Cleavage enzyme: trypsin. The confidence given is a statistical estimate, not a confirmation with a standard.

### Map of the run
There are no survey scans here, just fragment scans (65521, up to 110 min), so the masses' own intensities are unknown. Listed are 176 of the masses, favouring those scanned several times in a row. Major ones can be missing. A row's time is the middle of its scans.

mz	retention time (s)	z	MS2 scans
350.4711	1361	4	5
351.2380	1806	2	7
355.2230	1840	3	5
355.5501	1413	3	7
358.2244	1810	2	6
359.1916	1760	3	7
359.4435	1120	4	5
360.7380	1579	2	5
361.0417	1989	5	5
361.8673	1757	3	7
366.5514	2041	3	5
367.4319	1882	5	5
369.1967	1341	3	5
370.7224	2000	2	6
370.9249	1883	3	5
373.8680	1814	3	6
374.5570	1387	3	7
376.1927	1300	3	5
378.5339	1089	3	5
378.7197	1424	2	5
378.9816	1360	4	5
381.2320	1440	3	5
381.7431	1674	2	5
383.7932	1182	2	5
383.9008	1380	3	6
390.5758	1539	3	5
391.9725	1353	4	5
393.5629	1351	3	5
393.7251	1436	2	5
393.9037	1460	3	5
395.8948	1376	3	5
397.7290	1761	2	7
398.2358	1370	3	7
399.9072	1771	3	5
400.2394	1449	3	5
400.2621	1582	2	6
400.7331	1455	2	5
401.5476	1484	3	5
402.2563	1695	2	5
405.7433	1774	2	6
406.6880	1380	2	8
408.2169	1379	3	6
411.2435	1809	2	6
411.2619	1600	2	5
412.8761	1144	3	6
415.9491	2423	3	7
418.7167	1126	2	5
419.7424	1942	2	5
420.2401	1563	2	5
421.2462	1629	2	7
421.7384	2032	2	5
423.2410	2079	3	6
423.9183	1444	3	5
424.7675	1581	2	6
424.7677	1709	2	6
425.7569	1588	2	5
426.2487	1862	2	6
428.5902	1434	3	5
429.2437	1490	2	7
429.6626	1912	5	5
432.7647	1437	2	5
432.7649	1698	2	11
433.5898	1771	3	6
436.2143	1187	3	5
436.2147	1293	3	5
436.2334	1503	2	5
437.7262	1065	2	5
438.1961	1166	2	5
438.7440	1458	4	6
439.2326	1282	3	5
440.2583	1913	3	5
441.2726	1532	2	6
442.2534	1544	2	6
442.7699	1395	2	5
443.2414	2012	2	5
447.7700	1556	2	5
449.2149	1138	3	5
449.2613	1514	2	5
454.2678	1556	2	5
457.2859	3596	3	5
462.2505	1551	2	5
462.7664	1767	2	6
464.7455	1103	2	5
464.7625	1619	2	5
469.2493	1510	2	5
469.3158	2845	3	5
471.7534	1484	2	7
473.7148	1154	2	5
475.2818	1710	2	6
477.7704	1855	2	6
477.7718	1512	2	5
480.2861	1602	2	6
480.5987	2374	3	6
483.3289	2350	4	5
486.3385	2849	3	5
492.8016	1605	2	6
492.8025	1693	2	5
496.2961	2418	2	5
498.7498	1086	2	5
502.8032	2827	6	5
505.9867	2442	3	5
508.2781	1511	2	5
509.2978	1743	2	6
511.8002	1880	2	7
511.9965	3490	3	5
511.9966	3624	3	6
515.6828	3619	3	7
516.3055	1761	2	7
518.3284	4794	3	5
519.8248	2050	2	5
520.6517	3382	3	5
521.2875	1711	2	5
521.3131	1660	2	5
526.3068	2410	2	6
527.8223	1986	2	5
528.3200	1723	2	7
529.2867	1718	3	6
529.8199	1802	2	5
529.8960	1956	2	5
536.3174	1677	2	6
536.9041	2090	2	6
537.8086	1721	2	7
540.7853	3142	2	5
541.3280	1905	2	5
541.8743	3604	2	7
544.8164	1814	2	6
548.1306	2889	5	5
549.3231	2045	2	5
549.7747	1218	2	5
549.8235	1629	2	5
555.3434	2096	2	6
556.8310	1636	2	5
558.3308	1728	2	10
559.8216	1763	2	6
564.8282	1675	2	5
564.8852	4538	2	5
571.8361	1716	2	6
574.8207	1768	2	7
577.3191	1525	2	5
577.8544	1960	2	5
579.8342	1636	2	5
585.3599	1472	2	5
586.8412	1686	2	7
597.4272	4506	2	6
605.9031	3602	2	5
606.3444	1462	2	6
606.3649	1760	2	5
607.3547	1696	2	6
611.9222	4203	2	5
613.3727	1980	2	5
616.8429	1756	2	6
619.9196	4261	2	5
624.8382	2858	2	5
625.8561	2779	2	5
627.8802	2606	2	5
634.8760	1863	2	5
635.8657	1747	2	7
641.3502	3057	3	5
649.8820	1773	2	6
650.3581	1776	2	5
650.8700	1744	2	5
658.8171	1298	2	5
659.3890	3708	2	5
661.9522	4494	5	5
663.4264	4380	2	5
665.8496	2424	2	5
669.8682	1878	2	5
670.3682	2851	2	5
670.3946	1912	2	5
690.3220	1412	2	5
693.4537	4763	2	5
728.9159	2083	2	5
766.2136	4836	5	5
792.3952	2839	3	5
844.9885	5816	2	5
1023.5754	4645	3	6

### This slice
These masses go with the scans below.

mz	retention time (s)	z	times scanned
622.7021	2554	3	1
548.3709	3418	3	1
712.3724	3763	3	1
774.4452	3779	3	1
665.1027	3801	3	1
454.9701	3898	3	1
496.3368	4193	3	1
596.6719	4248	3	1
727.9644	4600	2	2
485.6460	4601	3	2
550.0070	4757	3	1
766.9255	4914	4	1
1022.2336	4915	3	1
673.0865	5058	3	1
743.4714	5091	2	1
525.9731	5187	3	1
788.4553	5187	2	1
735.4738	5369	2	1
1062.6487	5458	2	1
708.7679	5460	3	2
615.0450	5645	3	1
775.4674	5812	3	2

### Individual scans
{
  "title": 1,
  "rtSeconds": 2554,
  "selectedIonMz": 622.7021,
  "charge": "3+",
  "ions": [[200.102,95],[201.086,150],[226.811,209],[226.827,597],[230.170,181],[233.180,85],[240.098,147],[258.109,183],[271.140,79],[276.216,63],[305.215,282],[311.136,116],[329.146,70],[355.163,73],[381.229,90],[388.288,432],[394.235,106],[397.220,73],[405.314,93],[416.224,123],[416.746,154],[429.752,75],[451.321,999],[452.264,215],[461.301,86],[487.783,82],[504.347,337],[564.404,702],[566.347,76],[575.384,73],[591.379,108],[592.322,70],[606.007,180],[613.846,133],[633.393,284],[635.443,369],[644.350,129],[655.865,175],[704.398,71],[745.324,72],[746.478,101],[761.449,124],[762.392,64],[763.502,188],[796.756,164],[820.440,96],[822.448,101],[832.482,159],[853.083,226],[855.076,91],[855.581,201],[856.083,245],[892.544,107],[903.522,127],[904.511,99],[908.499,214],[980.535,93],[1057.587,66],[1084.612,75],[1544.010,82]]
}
Assignments: 451.321 y_1 +K(+304.21), 564.404 y_2 +L, 635.443 y_3 +A, 763.502 y_4 +Q, 892.544 y_5 +E, 504.347 b_2 +K(+304.21)A, 633.393 b_3 +E, 761.449 b_4 +Q, 381.229 b_4++, 832.482 b_5 +A, 416.746 b_5++, 903.522 b_6 +A, 452.264 b_6++, 487.783 b_7++ +A, 746.478 y_4-NH3, 405.314 a_1, 200.102 int. QA, 201.086 int. AE, 240.098 int. EQ-H2O, 258.109 int. EQ, 271.140 int. QAA, 311.136 int. AEQ-H2O, 329.146 int. AEQ, 305.215 whole tag
Best hit: K(+304.21)AEQAAAEQALK(+304.21)
Chance of being right: 0.98
Could also be: none found

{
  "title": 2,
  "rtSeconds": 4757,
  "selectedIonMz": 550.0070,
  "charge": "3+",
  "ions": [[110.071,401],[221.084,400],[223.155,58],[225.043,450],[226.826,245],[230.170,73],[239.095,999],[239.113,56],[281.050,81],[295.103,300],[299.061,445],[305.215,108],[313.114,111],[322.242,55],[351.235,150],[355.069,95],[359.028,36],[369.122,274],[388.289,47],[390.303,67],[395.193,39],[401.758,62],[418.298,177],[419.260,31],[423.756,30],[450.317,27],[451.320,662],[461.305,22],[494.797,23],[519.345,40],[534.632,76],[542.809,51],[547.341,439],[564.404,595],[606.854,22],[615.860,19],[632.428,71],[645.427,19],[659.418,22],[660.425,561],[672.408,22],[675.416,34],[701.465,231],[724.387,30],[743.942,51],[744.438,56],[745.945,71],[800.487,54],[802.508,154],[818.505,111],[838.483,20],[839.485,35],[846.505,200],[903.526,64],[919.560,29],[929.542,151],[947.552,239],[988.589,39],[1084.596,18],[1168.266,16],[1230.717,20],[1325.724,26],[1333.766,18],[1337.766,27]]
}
Assignments: 451.320 y_1 +K(+304.21), 564.404 y_2 +L, 701.465 y_3 +H, 351.235 y_3++, 802.508 y_4 +T, 401.758 y_4++, 988.589 y_5 +W, 494.797 y_5++, 1230.717 y_7 +EL, 615.860 y_7++, 418.298 b_1 +(+304.21)-I, 547.341 b_2 +E, 660.425 b_3 +L, 846.505 b_4 +W, 947.552 b_5 +T, 542.809 b_6++ +H, 606.854 y_7-H2O++, 929.542 b_5-H2O, 390.303 a_1, 519.345 a_2, 632.428 a_3, 818.505 a_4, 919.560 a_5, 239.113 int. TH, 110.071 immonium H, 305.215 whole tag
Best hit: (+304.21)-IELWTHLK(+304.21)
Chance of being right: 0.99
Could also be: none found

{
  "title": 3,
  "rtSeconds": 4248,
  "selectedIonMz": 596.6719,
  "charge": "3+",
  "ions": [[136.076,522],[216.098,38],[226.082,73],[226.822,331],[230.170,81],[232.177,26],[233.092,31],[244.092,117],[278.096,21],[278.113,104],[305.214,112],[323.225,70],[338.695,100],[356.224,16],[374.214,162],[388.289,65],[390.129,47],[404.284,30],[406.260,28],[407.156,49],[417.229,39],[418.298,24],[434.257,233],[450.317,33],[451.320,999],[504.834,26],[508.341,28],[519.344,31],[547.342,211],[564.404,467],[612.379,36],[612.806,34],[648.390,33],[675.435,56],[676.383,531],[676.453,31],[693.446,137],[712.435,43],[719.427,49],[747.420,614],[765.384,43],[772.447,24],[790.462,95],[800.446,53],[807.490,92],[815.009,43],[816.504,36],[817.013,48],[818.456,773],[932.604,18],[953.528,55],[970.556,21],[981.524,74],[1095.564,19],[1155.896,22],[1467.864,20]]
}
Assignments: 451.320 y_1 +K(+304.21), 564.404 y_2 +L, 693.446 y_3 +E, 807.490 y_4 +N, 970.556 y_5 +Y, 434.257 b_1 +(+304.21)-E, 547.342 b_2 +I, 676.383 b_3 +E, 747.420 b_4 +A, 818.456 b_5 +A, 981.524 b_6 +Y, 1095.564 b_7 +N, 675.435 y_3-H2O, 790.462 y_4-NH3, 953.528 y_5-NH3, 800.446 b_5-H2O, 406.260 a_1, 519.344 a_2, 648.390 a_3, 719.427 a_4, 216.098 int. NE-CO, 226.082 int. NE-H2O, 244.092 int. NE, 278.113 int. YN, 407.156 int. YNE, 136.076 immonium Y, 305.214 whole tag
Best hit: (+304.21)-EIEAAYNELK(+304.21)
Chance of being right: 0.99
Could also be: none found

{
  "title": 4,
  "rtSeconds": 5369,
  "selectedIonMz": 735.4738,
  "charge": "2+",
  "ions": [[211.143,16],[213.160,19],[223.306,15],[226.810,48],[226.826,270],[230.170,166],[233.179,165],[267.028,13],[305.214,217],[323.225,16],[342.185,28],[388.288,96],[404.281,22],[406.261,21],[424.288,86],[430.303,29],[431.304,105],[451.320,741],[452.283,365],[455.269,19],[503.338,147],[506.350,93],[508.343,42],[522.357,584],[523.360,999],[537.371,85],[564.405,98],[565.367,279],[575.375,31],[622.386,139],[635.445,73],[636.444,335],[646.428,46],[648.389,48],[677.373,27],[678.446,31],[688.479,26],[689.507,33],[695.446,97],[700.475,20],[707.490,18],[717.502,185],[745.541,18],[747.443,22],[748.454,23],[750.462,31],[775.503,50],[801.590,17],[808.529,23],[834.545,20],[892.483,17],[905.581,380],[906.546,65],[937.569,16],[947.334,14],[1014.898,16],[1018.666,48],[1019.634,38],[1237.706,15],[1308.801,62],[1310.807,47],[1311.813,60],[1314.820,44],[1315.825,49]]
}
Assignments: 451.320 y_1 +K(+304.21), 564.405 y_2 +I, 695.446 y_3 +M, 808.529 y_4 +L, 905.581 y_5 +P, 1018.666 y_6 +I, 452.283 b_1 +(+304.21)-F, 565.367 b_2 +I, 775.503 b_4 +PL, 906.546 b_5 +M, 1019.634 b_6 +I, 424.288 a_1, 537.371 a_2, 342.185 int. PLM, 455.269 int. IPLM, 305.214 whole tag
Best hit: (+304.21)-FIPLMIK(+304.21)
Chance of being right: 0.99
Could also be: none found

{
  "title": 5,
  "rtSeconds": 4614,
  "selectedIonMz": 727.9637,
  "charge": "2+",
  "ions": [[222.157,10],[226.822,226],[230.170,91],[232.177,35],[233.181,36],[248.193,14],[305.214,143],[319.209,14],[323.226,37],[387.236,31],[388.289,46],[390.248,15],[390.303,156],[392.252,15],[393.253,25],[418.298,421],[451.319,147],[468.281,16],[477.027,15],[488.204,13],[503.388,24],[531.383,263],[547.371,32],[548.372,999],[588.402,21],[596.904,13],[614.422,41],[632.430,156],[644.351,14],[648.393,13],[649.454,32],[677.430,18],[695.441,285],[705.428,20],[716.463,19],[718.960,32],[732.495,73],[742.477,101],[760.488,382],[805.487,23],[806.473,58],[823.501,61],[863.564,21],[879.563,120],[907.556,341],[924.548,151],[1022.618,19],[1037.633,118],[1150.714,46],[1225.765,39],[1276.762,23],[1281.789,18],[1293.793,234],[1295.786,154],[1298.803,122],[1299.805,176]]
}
Assignments: 451.319 y_1 +K(+304.21), 548.372 y_2 +P, 695.441 y_3 +F, 823.501 y_4 +Q, 924.548 y_5 +T, 1037.633 y_6 +L, 418.298 b_1 +(+304.21)-L, 531.383 b_2 +L, 632.430 b_3 +T, 760.488 b_4 +Q, 907.556 b_5 +F, 677.430 y_3-H2O, 805.487 y_4-H2O, 806.473 y_4-NH3, 614.422 b_3-H2O, 742.477 b_4-H2O, 390.303 a_1, 503.388 a_2, 732.495 a_4, 879.563 a_5, 718.960 parent-H2O++, 305.214 whole tag
Best hit: (+304.21)-LLTQFPK(+304.21)
Chance of being right: 0.99
Could also be: none found

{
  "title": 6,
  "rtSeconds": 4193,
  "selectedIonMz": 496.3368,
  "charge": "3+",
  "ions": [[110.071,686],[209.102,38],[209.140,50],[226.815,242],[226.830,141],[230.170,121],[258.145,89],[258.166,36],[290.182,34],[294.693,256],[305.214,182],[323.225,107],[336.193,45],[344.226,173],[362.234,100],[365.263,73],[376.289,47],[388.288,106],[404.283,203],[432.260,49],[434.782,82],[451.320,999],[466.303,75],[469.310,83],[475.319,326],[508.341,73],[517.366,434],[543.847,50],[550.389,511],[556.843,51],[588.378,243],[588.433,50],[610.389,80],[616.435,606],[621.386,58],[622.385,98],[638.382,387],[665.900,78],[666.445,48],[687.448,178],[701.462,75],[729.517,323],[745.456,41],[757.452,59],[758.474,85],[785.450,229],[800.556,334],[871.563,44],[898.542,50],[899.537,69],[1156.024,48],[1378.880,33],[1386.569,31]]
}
Assignments: 451.320 y_1 +K(+304.21), 550.389 y_2 +V, 687.448 y_3 +H, 344.226 y_3++, 758.474 y_4 +A, 871.563 y_5 +L, 404.283 b_1 +(+304.21)-V, 517.366 b_2 +L, 616.435 b_3 +V, 729.517 b_4 +L, 800.556 b_5 +A, 469.310 b_6++ +H, 376.289 a_1, 588.433 a_3, 209.102 int. AH, 110.071 immonium H, 305.214 whole tag
Best hit: (+304.21)-VLVLAHVK(+304.21)
Chance of being right: 0.99
Could also be: none found

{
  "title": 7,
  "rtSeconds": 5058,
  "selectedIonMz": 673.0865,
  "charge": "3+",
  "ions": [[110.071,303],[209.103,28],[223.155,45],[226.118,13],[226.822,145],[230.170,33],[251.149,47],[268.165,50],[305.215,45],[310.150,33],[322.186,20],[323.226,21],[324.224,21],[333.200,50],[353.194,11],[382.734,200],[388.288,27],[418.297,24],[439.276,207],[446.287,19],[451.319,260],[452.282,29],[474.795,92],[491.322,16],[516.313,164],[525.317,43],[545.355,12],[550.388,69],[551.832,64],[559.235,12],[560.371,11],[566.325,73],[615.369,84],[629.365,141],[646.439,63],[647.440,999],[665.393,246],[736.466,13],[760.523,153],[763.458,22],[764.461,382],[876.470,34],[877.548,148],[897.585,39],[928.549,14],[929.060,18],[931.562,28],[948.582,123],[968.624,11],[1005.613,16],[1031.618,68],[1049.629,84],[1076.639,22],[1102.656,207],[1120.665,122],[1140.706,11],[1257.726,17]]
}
Assignments: 451.319 y_1 +K(+304.21), 550.388 y_2 +V, 647.440 y_3 +P, 324.224 y_3++, 760.523 y_4 +L, 897.585 y_5 +H, 968.624 y_6 +A, 1140.706 y_8 +AT, 452.282 b_1 +(+304.21)-F, 566.325 b_2 +N, 665.393 b_3 +V, 764.461 b_4 +V, 877.548 b_5 +L, 948.582 b_6 +A, 1049.629 b_7 +T, 1120.665 b_8 +A, 1257.726 b_9 +H, 629.365 b_9++, 931.562 b_6-NH3, 1031.618 b_7-H2O, 1102.656 b_8-H2O, 736.466 a_4, 209.103 int. AH, 223.155 int. HL-CO, 251.149 int. HL, 310.150 int. TAH, 322.186 int. AHL, 110.071 immonium H, 305.215 whole tag
Best hit: (+304.21)-FNVVLATAHLPVK(+304.21)
Chance of being right: 0.99
Could also be: none found

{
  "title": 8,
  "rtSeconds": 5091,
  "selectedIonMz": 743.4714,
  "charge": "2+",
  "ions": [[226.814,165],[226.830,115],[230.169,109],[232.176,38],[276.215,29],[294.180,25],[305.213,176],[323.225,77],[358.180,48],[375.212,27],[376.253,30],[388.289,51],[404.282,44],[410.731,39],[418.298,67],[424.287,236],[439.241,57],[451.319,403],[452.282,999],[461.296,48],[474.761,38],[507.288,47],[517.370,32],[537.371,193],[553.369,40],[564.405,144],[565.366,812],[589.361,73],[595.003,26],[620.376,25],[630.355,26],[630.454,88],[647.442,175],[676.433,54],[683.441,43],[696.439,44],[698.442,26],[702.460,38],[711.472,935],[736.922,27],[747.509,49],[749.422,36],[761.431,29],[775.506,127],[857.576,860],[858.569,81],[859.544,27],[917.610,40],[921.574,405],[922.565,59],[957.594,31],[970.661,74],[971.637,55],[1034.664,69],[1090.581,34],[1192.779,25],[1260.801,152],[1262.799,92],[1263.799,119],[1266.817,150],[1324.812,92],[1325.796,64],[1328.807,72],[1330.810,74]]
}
Against scan 4, the neutral mass is about 16.00 Da heavier. The peaks in common include scan 4's b_1, b_2, b_4, y_1 and y_2. Shifted by that mass: scan 4's y_5 to 921.574, y_6 to 1034.664.
Assignments: 451.319 y_1 +K(+304.21), 564.405 y_2 +I, 921.574 y_5 +PLM(+15.99), 461.296 y_5++, 1034.664 y_6 +I, 452.282 b_1 +(+304.21)-F, 565.366 b_2 +I, 775.506 b_4 +PL, 647.442 y_3-CH4SO, 857.576 y_5-CH4SO, 970.661 y_6-CH4SO, 424.287 a_1, 537.371 a_2, 747.509 a_4, 711.472 parent-CH4SO++, 358.180 int. PLM(+15.99), 305.213 whole tag
Best hit: (+304.21)-FIPLM(+15.99)IK(+304.21)
Chance of being right: 0.95
Could also be: none found

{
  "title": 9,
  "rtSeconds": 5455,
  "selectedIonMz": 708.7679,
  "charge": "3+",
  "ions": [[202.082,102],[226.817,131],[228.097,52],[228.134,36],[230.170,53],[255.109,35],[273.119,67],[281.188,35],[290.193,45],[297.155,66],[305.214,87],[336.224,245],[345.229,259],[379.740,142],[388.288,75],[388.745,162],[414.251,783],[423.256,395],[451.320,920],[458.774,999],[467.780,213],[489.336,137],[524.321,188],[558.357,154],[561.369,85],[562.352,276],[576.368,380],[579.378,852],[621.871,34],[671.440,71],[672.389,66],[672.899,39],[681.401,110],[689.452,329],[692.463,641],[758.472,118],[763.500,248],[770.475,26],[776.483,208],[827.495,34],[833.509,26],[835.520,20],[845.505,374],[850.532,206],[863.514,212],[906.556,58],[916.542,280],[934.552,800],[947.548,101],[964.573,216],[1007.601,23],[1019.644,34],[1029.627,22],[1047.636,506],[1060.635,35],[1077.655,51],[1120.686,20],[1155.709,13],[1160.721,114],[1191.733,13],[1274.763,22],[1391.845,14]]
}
Assignments: 451.320 y_1 +K(+304.21), 579.378 y_2 +Q, 290.193 y_2++, 692.463 y_3 +L, 763.500 y_4 +A, 850.532 y_5 +S, 964.573 y_6 +N, 1077.655 y_7 +L, 489.336 b_2 +(+304.21)-LA, 576.368 b_3 +S, 689.452 b_4 +L, 776.483 b_5 +S, 863.514 b_6 +S, 934.552 b_7 +A, 1047.636 b_8 +L, 1160.721 b_9 +L, 1274.763 b_10 +N, 561.369 y_2-H2O, 562.352 y_2-NH3, 833.509 y_5-NH3, 947.548 y_6-NH3, 1060.635 y_7-NH3, 558.357 b_3-H2O, 671.440 b_4-H2O, 758.472 b_5-H2O, 845.505 b_6-H2O, 916.542 b_7-H2O, 1029.627 b_8-H2O, 835.520 a_6, 906.556 a_7, 1019.644 a_8, 202.082 int. NS, 228.134 int. LN, 255.109 int. NSA-H2O, 273.119 int. NSA, 305.214 whole tag
Best hit: (+304.21)-LASLSSALLNSALQK(+304.21)
Chance of being right: 0.99
Could also be: none found

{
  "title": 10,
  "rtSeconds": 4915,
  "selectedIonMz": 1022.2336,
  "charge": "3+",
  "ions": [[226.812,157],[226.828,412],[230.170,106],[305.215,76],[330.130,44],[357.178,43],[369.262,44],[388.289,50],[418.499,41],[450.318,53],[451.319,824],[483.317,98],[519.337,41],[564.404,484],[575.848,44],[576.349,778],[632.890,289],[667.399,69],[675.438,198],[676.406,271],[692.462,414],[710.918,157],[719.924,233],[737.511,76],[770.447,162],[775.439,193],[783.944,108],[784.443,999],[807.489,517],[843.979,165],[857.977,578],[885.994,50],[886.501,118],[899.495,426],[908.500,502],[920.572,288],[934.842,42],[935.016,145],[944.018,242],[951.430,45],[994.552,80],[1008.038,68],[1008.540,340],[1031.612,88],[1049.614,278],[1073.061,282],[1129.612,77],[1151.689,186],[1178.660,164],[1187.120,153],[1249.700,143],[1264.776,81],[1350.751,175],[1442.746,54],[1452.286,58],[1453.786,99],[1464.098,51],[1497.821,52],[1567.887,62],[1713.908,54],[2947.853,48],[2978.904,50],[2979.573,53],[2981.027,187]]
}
Assignments: 451.319 y_1 +K(+304.21), 564.404 y_2 +L, 692.462 y_3 +Q, 807.489 y_4 +D, 920.572 y_5 +L, 1049.614 y_6 +E, 1178.660 y_7 +E, 1249.700 y_8 +A, 1350.751 y_9 +T, 1497.821 y_10 +F, 737.511 b_1 +(+304.21)-K(+304.21), 369.262 b_1++, 483.317 b_3++ +VE, 1151.689 b_5 +AD, 576.349 b_5++, 1264.776 b_6 +L, 632.890 b_6++, 676.406 b_7++ +S, 719.924 b_8++ +S, 1567.887 b_9 +E, 784.443 b_9++, 857.977 b_10++ +F, 908.500 b_11++ +T, 944.018 b_12++ +A, 1008.540 b_13++ +E, 1073.061 b_14++ +E, 1129.612 b_15++ +L, 1187.120 b_16++ +D, 675.438 y_3-NH3, 1031.612 y_6-H2O, 667.399 b_7-H2O++, 710.918 b_8-H2O++, 775.439 b_9-H2O++, 899.495 b_11-H2O++, 935.016 b_12-H2O++, 330.130 int. AEE, 357.178 int. LDQ, 305.215 whole tag
Best hit: (+304.21)-K(+304.21)VEADLSSEFTAEELDQLK(+304.21)
Chance of being right: 0.99
Could also be: none found

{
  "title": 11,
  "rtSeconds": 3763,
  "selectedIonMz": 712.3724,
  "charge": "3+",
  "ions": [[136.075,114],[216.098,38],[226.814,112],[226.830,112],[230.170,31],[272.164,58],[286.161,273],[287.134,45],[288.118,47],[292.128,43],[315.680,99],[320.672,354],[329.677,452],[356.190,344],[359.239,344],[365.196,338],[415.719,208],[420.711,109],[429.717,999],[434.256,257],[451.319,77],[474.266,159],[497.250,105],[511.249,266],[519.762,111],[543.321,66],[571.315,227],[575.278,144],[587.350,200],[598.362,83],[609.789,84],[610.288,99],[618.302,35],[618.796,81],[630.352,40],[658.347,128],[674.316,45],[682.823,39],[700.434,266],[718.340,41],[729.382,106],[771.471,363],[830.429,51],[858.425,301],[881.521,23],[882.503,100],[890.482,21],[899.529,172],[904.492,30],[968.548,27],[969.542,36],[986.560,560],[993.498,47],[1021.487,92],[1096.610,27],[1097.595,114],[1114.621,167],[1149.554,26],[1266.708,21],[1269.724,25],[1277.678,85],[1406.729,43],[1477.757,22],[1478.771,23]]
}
Assignments: 359.239 y_3 +LAR, 474.266 y_4 +D, 587.350 y_5 +I, 700.434 y_6 +L, 771.471 y_7 +A, 899.529 y_8 +Q, 986.560 y_9 +S, 1114.621 y_10 +Q, 1277.678 y_11 +Y, 1406.729 y_12 +E, 1477.757 y_13 +A, 434.256 b_1 +(+304.21)-E, 571.315 b_2 +H, 286.161 b_2++, 658.347 b_3 +S, 329.677 b_3++, 729.382 b_4 +A, 365.196 b_4++, 858.425 b_5 +E, 429.717 b_5++, 1021.487 b_6 +Y, 511.249 b_6++, 1149.554 b_7 +Q, 575.278 b_7++, 618.796 b_8++ +S, 682.823 b_9++ +Q, 718.340 b_10++ +A, 881.521 y_8-H2O, 882.503 y_8-NH3, 968.548 y_9-H2O, 969.542 y_9-NH3, 1096.610 y_10-H2O, 1097.595 y_10-NH3, 320.672 b_3-H2O++, 356.190 b_4-H2O++, 420.711 b_5-H2O++, 609.789 b_8-H2O++, 674.316 b_9-NH3++, 543.321 a_2, 630.352 a_3, 830.429 a_5, 993.498 a_6, 216.098 int. QS, 287.134 int. SQA, 288.118 int. SAE, 292.128 int. YQ, 136.075 immonium Y, 610.288 b_8-H2O++ M+1, 1478.771 y_13 M+1
Best hit: (+304.21)-EHSAEYQSQALIDLAR
Chance of being right: 0.99
Could also be: none found

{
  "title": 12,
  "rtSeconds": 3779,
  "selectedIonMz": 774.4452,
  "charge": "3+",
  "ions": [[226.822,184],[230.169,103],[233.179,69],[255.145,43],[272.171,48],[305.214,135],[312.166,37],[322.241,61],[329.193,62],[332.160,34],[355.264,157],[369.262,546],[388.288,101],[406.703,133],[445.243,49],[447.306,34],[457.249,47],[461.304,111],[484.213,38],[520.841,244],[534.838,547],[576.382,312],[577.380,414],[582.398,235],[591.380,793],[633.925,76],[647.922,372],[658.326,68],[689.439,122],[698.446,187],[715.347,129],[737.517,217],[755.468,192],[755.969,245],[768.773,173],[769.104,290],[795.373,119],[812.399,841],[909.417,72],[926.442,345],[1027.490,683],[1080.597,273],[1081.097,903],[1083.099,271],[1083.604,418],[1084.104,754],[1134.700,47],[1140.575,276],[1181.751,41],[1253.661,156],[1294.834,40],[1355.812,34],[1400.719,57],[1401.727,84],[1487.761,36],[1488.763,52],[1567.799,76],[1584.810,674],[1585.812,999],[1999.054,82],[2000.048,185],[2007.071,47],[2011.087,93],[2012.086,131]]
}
Assignments: 272.171 y_2 +PR, 329.193 y_3 +G, 457.249 y_4 +Q, 658.326 y_6 +SN, 715.347 y_7 +G, 812.399 y_8 +P, 406.703 y_8++, 926.442 y_9 +N, 1027.490 y_10 +T, 1140.575 y_11 +I, 1253.661 y_12 +L, 1400.719 y_13 +F, 1487.761 y_14 +S, 1584.810 y_15 +P, 737.517 b_1 +(+304.21)-K(+304.21), 369.262 b_1++, 461.304 b_3++ +PS, 534.838 b_4++ +F, 1181.751 b_5 +L, 591.380 b_5++, 1294.834 b_6 +I, 647.922 b_6++, 698.446 b_7++ +T, 755.468 b_8++ +N, 255.145 y_2-NH3, 312.166 y_3-NH3, 795.373 y_8-NH3, 909.417 y_9-NH3, 689.439 b_7-H2O++, 768.773 parent-NH3+++, 332.160 int. PSF, 445.243 int. PSFL, 484.213 int. PGSNQ, 305.214 whole tag, 755.969 b_8++ M+1, 769.104 parent-NH3+++ M+1, 1401.727 y_13 M+1, 1488.763 y_14 M+1, 1585.812 y_15 M+1
Best hit: (+304.21)-K(+304.21)PSFLITNPGSNQGPR
Chance of being right: 0.99
Could also be: none found

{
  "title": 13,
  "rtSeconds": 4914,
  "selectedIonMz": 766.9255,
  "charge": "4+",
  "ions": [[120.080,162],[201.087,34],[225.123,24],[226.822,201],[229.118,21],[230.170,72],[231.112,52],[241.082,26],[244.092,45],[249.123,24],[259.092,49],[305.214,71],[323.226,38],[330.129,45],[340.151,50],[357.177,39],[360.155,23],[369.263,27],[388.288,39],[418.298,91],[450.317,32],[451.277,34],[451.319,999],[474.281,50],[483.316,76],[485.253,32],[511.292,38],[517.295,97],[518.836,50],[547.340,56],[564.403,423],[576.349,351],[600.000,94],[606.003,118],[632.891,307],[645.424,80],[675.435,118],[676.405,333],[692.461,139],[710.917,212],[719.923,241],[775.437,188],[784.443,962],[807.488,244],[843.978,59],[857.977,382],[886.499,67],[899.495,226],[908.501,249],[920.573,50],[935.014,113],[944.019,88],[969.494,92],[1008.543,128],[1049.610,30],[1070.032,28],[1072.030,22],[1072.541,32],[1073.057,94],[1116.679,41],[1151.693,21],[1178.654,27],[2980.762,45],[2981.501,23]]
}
The same neutral mass as scan 10, at another charge and at about the same time. Recurring here: that scan's b_14++, y_1, y_2, y_3, y_4, y_5, y_6 and y_7.
Assignments: 451.319 y_1 +K(+304.21), 564.403 y_2 +L, 692.461 y_3 +Q, 807.488 y_4 +D, 920.573 y_5 +L, 1049.610 y_6 +E, 1178.654 y_7 +E, 369.263 b_1++ +(+304.21)-K(+304.21), 483.316 b_3++ +VE, 518.836 b_4++ +A, 1151.693 b_5 +D, 576.349 b_5++, 632.891 b_6++ +L, 676.405 b_7++ +S, 719.923 b_8++ +S, 784.443 b_9++ +E, 857.977 b_10++ +F, 908.501 b_11++ +T, 944.019 b_12++ +A, 1008.543 b_13++ +E, 1073.057 b_14++ +E, 675.435 y_3-NH3, 710.917 b_8-H2O++, 775.437 b_9-H2O++, 899.495 b_11-H2O++, 935.014 b_12-H2O++, 201.087 int. EA, 229.118 int. VE, 231.112 int. FT-H2O, 241.082 int. EE-H2O, 244.092 int. DQ, 249.123 int. FT, 259.092 int. EE, 330.129 int. AEE, 357.177 int. LDQ, 120.080 immonium F, 305.214 whole tag
Best hit: (+304.21)-K(+304.21)VEADLSSEFTAEELDQLK(+304.21)
Chance of being right: 0.99
Could also be: none found

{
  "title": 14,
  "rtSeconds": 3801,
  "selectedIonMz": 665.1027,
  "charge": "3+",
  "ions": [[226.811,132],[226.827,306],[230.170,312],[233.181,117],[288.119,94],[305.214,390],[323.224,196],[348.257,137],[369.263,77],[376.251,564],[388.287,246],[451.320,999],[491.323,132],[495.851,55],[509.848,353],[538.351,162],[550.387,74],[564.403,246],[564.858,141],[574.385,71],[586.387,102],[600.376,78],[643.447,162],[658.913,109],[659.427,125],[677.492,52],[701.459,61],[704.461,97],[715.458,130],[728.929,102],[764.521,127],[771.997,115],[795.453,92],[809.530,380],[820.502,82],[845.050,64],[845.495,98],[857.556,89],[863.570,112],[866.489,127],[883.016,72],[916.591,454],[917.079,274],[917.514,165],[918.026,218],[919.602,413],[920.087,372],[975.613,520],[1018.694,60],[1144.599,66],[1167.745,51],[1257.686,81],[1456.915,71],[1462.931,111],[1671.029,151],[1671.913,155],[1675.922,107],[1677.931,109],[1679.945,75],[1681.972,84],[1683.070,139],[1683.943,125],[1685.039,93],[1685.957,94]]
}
Assignments: 451.320 y_1 +K(+304.21), 564.403 y_2 +I, 677.492 y_3 +I, 764.521 y_4 +S, 975.613 y_6 +PN, 704.461 y_7++ +K(+304.21), 809.530 y_9++ +PI, 376.251 b_1 +(+304.21)-A, 586.387 b_3 +PI, 1018.694 b_4 +K(+304.21), 509.848 b_4++, 658.913 b_7++ +PNS, 715.458 b_8++ +I, 771.997 b_9++ +I, 348.257 a_1, 659.427 parent-NH3+++, 643.447 int. PIK(+304.21), 305.214 whole tag
Best hit: (+304.21)-APIK(+304.21)PNSIIK(+304.21)
Chance of being right: 0.99
Could also be: none found

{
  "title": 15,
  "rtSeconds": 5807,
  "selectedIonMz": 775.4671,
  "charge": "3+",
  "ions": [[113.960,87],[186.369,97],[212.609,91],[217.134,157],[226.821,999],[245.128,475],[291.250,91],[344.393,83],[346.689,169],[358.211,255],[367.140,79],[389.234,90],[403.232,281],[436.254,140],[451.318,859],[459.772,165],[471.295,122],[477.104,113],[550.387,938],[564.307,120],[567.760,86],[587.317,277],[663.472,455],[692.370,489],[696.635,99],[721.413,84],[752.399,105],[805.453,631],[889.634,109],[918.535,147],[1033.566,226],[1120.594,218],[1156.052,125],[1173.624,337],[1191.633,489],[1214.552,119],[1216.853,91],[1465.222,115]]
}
Assignments: 451.318 y_1 +K(+304.21), 550.387 y_2 +V, 663.472 y_3 +I, 889.634 y_5 +LL, 436.254 b_1 +(+304.21)-M, 564.307 b_2 +Q, 692.370 b_3 +Q, 805.453 b_4 +I, 918.535 b_5 +L, 1033.566 b_6 +D, 1120.594 b_7 +S, 1191.633 b_8 +A, 1173.624 b_8-H2O, 217.134 int. PF-CO, 245.128 int. PF, 358.211 int. PFL, 471.295 int. PFLL
Best hit: (+304.21)-MQQILDSAPFLLIVK(+304.21)
Chance of being right: 0.99
Could also be: none found

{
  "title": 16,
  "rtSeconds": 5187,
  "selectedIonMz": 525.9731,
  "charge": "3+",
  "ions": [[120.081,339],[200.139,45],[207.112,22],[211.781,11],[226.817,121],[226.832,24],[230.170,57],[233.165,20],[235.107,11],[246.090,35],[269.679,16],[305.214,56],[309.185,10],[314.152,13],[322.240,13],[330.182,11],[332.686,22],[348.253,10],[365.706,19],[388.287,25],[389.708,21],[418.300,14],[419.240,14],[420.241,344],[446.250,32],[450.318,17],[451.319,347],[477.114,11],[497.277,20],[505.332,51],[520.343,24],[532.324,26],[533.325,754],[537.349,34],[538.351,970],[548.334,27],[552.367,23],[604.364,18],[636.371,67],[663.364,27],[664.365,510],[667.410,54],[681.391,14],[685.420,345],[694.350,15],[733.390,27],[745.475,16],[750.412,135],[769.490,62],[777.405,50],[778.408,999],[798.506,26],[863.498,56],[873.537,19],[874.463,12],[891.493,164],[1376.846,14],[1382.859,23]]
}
Assignments: 451.319 y_1 +K(+304.21), 538.351 y_2 +S, 269.679 y_2++, 685.420 y_3 +F, 798.506 y_4 +L, 420.241 b_1 +(+304.21)-D, 533.325 b_2 +L, 664.365 b_3 +M, 778.408 b_4 +N, 891.493 b_5 +L, 520.343 y_2-H2O, 667.410 y_3-H2O, 874.463 b_5-NH3, 505.332 a_2, 636.371 a_3, 750.412 a_4, 863.498 a_5, 207.112 int. FS-CO, 235.107 int. FS, 246.090 int. MN, 120.081 immonium F, 305.214 whole tag
Best hit: (+304.21)-DLMNLFSK(+304.21)
Chance of being right: 0.99
Could also be: none found

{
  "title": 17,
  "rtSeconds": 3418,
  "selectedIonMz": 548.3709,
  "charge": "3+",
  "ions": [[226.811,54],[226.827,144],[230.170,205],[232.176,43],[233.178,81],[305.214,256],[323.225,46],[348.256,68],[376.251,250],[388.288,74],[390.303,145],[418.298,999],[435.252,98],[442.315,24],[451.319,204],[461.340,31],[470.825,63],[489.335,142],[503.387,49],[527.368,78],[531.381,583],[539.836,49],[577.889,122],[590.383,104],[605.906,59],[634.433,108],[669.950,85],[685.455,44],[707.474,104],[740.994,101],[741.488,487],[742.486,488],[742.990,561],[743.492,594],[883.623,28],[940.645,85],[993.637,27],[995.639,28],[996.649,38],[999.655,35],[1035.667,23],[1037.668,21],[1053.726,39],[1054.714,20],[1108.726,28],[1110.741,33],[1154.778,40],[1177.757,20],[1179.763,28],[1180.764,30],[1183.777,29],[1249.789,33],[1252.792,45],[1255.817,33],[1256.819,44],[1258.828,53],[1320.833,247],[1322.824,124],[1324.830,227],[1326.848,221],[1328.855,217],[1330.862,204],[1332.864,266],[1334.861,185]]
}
Assignments: 451.319 y_1 +K(+304.21), 883.623 y_2 +K(+304.21), 442.315 y_2++, 940.645 y_3 +G, 470.825 y_3++, 1053.726 y_4 +L, 527.368 y_4++, 1154.778 y_5 +T, 577.889 y_5++, 634.433 y_6++ +I, 376.251 b_1 +(+304.21)-A, 489.335 b_2 +I, 590.383 b_3 +T, 685.455 b_4-H2O, 348.256 a_1, 461.340 a_2, 305.214 whole tag
Best hit: (+304.21)-AITLGK(+304.21)K(+304.21)
Chance of being right: 0.99
Could also be: none found

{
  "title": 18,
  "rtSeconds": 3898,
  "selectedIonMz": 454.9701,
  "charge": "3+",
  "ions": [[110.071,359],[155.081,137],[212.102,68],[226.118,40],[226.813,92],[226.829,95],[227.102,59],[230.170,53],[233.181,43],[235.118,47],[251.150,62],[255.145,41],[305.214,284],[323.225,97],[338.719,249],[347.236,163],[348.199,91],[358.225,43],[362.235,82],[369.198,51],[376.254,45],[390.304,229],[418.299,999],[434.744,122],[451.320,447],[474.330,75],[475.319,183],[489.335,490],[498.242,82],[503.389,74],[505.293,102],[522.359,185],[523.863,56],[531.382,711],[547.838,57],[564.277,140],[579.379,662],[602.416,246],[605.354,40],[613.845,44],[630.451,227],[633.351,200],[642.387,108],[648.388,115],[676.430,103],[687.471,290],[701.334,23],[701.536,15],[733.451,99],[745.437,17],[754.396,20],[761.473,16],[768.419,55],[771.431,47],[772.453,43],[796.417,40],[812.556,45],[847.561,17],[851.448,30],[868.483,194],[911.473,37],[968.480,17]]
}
Assignments: 451.320 y_1 +K(+304.21), 522.359 y_2 +A, 579.379 y_3 +G, 676.430 y_4 +P, 338.719 y_4++, 733.451 y_5 +G, 418.299 b_1 +(+304.21)-L, 531.382 b_2 +I, 630.451 b_3 +V, 687.471 b_4 +G, 390.304 a_1, 503.389 a_2, 155.081 int. GP, 212.102 int. GPG, 226.118 int. PGA, 305.214 whole tag
Best hit: (+304.21)-LIVGPGAK(+304.21)
Chance of being right: 0.99
Could also be: none found

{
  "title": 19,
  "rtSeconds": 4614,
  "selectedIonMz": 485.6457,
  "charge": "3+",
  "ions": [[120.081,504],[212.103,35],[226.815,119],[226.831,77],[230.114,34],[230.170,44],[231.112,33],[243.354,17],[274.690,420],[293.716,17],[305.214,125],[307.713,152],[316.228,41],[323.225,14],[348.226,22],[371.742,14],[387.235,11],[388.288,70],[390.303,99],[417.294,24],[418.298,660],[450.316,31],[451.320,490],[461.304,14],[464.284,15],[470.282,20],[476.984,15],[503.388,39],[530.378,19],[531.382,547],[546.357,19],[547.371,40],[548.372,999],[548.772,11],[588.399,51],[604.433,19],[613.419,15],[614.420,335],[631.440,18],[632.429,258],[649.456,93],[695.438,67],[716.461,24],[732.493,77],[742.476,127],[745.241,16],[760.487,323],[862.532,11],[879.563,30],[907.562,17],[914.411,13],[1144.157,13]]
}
The same neutral mass as scan 5, at another charge and at about the same time. Recurring here: scan 5's b_1, b_2, b_3, b_4, b_5, y_1, y_2 and y_3.
Assignments: 451.320 y_1 +K(+304.21), 548.372 y_2 +P, 274.690 y_2++, 695.438 y_3 +F, 348.226 y_3++, 418.298 b_1 +(+304.21)-L, 531.382 b_2 +L, 632.429 b_3 +T, 760.487 b_4 +Q, 907.562 b_5 +F, 614.420 b_3-H2O, 742.476 b_4-H2O, 390.303 a_1, 503.388 a_2, 604.433 a_3, 732.493 a_4, 879.563 a_5, 212.103 int. TQ-H2O, 230.114 int. TQ, 120.081 immonium F, 305.214 whole tag
Best hit: (+304.21)-LLTQFPK(+304.21)
Chance of being right: 0.99
Could also be: none found

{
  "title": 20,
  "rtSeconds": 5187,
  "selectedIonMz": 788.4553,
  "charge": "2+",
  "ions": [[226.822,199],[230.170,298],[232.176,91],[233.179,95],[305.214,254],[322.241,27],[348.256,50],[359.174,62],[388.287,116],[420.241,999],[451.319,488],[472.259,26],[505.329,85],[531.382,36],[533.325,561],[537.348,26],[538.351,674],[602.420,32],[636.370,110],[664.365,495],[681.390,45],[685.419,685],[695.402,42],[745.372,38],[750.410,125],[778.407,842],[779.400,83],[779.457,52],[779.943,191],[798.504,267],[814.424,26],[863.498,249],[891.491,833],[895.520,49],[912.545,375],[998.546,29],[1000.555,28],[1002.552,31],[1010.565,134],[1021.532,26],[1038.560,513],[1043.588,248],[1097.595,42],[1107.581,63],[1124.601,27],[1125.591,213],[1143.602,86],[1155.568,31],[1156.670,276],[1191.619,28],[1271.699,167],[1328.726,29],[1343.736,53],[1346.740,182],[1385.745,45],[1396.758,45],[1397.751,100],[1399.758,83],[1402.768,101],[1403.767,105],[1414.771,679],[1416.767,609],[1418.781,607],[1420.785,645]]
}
Same neutral mass as scan 16, in a different charge state and at about the same time. Recurring here: that scan's b_2, b_3, b_4, b_5, y_1, y_2, y_3 and y_4.
Assignments: 451.319 y_1 +K(+304.21), 538.351 y_2 +S, 685.419 y_3 +F, 798.504 y_4 +L, 912.545 y_5 +N, 1043.588 y_6 +M, 1156.670 y_7 +L, 420.241 b_1 +(+304.21)-D, 533.325 b_2 +L, 664.365 b_3 +M, 778.407 b_4 +N, 891.491 b_5 +L, 1038.560 b_6 +F, 1125.591 b_7 +S, 895.520 y_5-NH3, 1021.532 b_6-NH3, 1107.581 b_7-H2O, 505.329 a_2, 636.370 a_3, 750.410 a_4, 863.498 a_5, 1010.565 a_6, 1097.595 a_7, 779.457 parent-H2O++, 779.943 parent-NH3++, 359.174 int. LMN, 472.259 int. LMNL, 305.214 whole tag
Best hit: (+304.21)-DLMNLFSK(+304.21)
Chance of being right: 0.99
Could also be: none found

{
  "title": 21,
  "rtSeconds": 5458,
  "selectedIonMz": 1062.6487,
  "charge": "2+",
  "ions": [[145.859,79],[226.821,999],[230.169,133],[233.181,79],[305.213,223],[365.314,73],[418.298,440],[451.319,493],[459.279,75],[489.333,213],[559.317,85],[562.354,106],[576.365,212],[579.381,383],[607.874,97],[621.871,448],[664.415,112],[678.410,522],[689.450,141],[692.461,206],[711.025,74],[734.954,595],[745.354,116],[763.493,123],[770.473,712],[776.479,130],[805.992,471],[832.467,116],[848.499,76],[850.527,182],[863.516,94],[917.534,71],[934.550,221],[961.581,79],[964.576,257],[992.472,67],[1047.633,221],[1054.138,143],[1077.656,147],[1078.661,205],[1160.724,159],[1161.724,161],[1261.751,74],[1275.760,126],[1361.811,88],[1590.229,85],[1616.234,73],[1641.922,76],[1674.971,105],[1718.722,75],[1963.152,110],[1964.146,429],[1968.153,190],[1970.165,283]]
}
Same neutral mass as scan 9, in a different charge state and at about the same time. Shared peaks include scan 9's b_9, y_1, y_2, y_3, y_4, y_5, y_6 and y_7.
Assignments: 451.319 y_1 +K(+304.21), 579.381 y_2 +Q, 692.461 y_3 +L, 763.493 y_4 +A, 850.527 y_5 +S, 964.576 y_6 +N, 1077.656 y_7 +L, 418.298 b_1 +(+304.21)-L, 489.333 b_2 +A, 576.365 b_3 +S, 689.450 b_4 +L, 776.479 b_5 +S, 863.516 b_6 +S, 934.550 b_7 +A, 1047.633 b_8 +L, 1160.724 b_9 +L, 1361.811 b_11 +NS, 562.354 y_2-NH3, 1054.138 parent-NH3++, 305.213 whole tag, 1161.724 b_9 M+1
Best hit: (+304.21)-LASLSSALLNSALQK(+304.21)
Chance of being right: 0.99
Could also be: none found

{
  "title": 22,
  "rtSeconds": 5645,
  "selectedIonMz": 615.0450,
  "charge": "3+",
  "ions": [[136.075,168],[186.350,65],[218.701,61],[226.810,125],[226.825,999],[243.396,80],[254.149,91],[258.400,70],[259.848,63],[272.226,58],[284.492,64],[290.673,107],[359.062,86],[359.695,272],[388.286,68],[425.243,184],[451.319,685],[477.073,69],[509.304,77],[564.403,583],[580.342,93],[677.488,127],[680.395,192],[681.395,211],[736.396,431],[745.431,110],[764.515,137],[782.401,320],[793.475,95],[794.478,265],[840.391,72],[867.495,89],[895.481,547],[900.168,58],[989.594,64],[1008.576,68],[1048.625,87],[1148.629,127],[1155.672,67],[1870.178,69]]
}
Assignments: 451.319 y_1 +K(+304.21), 564.403 y_2 +L, 677.488 y_3 +L, 764.515 y_4 +S, 509.304 b_2 +(+304.21)-FG, 580.342 b_3 +A, 782.401 b_5 +S(+27.99)S, 895.481 b_6 +L, 1008.576 b_7 +L, 1148.629 b_9-H2O, 867.495 a_6
Best hit: (+304.21)-FGAS(+27.99)SLLASLLK(+304.21)
Chance of being right: 0.45
Could also be: (+304.21)-FGASS(+27.99)LLASLLK(+304.21) (prob. 0.45)
Positional isomers that this scan does not fully resolve.

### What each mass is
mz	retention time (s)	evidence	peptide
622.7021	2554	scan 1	K(+304.21)AEQAAAEQALK(+304.21)
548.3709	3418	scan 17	(+304.21)-AITLGK(+304.21)K(+304.21)
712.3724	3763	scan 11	(+304.21)-EHSAEYQSQALIDLAR
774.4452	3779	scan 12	(+304.21)-K(+304.21)PSFLITNPGSNQGPR
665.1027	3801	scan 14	(+304.21)-APIK(+304.21)PNSIIK(+304.21)
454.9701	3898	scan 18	(+304.21)-LIVGPGAK(+304.21)
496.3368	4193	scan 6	(+304.21)-VLVLAHVK(+304.21)
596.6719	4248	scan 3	(+304.21)-EIEAAYNELK(+304.21)
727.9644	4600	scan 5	(+304.21)-LLTQFPK(+304.21)
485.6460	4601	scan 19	(+304.21)-LLTQFPK(+304.21)
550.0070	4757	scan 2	(+304.21)-IELWTHLK(+304.21)
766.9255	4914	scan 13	(+304.21)-K(+304.21)VEADLSSEFTAEELDQLK(+304.21)
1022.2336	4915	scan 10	(+304.21)-K(+304.21)VEADLSSEFTAEELDQLK(+304.21)
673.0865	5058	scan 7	(+304.21)-FNVVLATAHLPVK(+304.21)
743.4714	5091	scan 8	(+304.21)-FIPLM(+15.99)IK(+304.21)
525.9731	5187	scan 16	(+304.21)-DLMNLFSK(+304.21)
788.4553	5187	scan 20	(+304.21)-DLMNLFSK(+304.21)
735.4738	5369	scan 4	(+304.21)-FIPLMIK(+304.21)
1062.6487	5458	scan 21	(+304.21)-LASLSSALLNSALQK(+304.21)
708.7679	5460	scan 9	(+304.21)-LASLSSALLNSALQK(+304.21)
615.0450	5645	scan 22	(+304.21)-FGAS(+27.99)SLLASLLK(+304.21) (site uncertain)
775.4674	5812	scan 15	(+304.21)-MQQILDSAPFLLIVK(+304.21)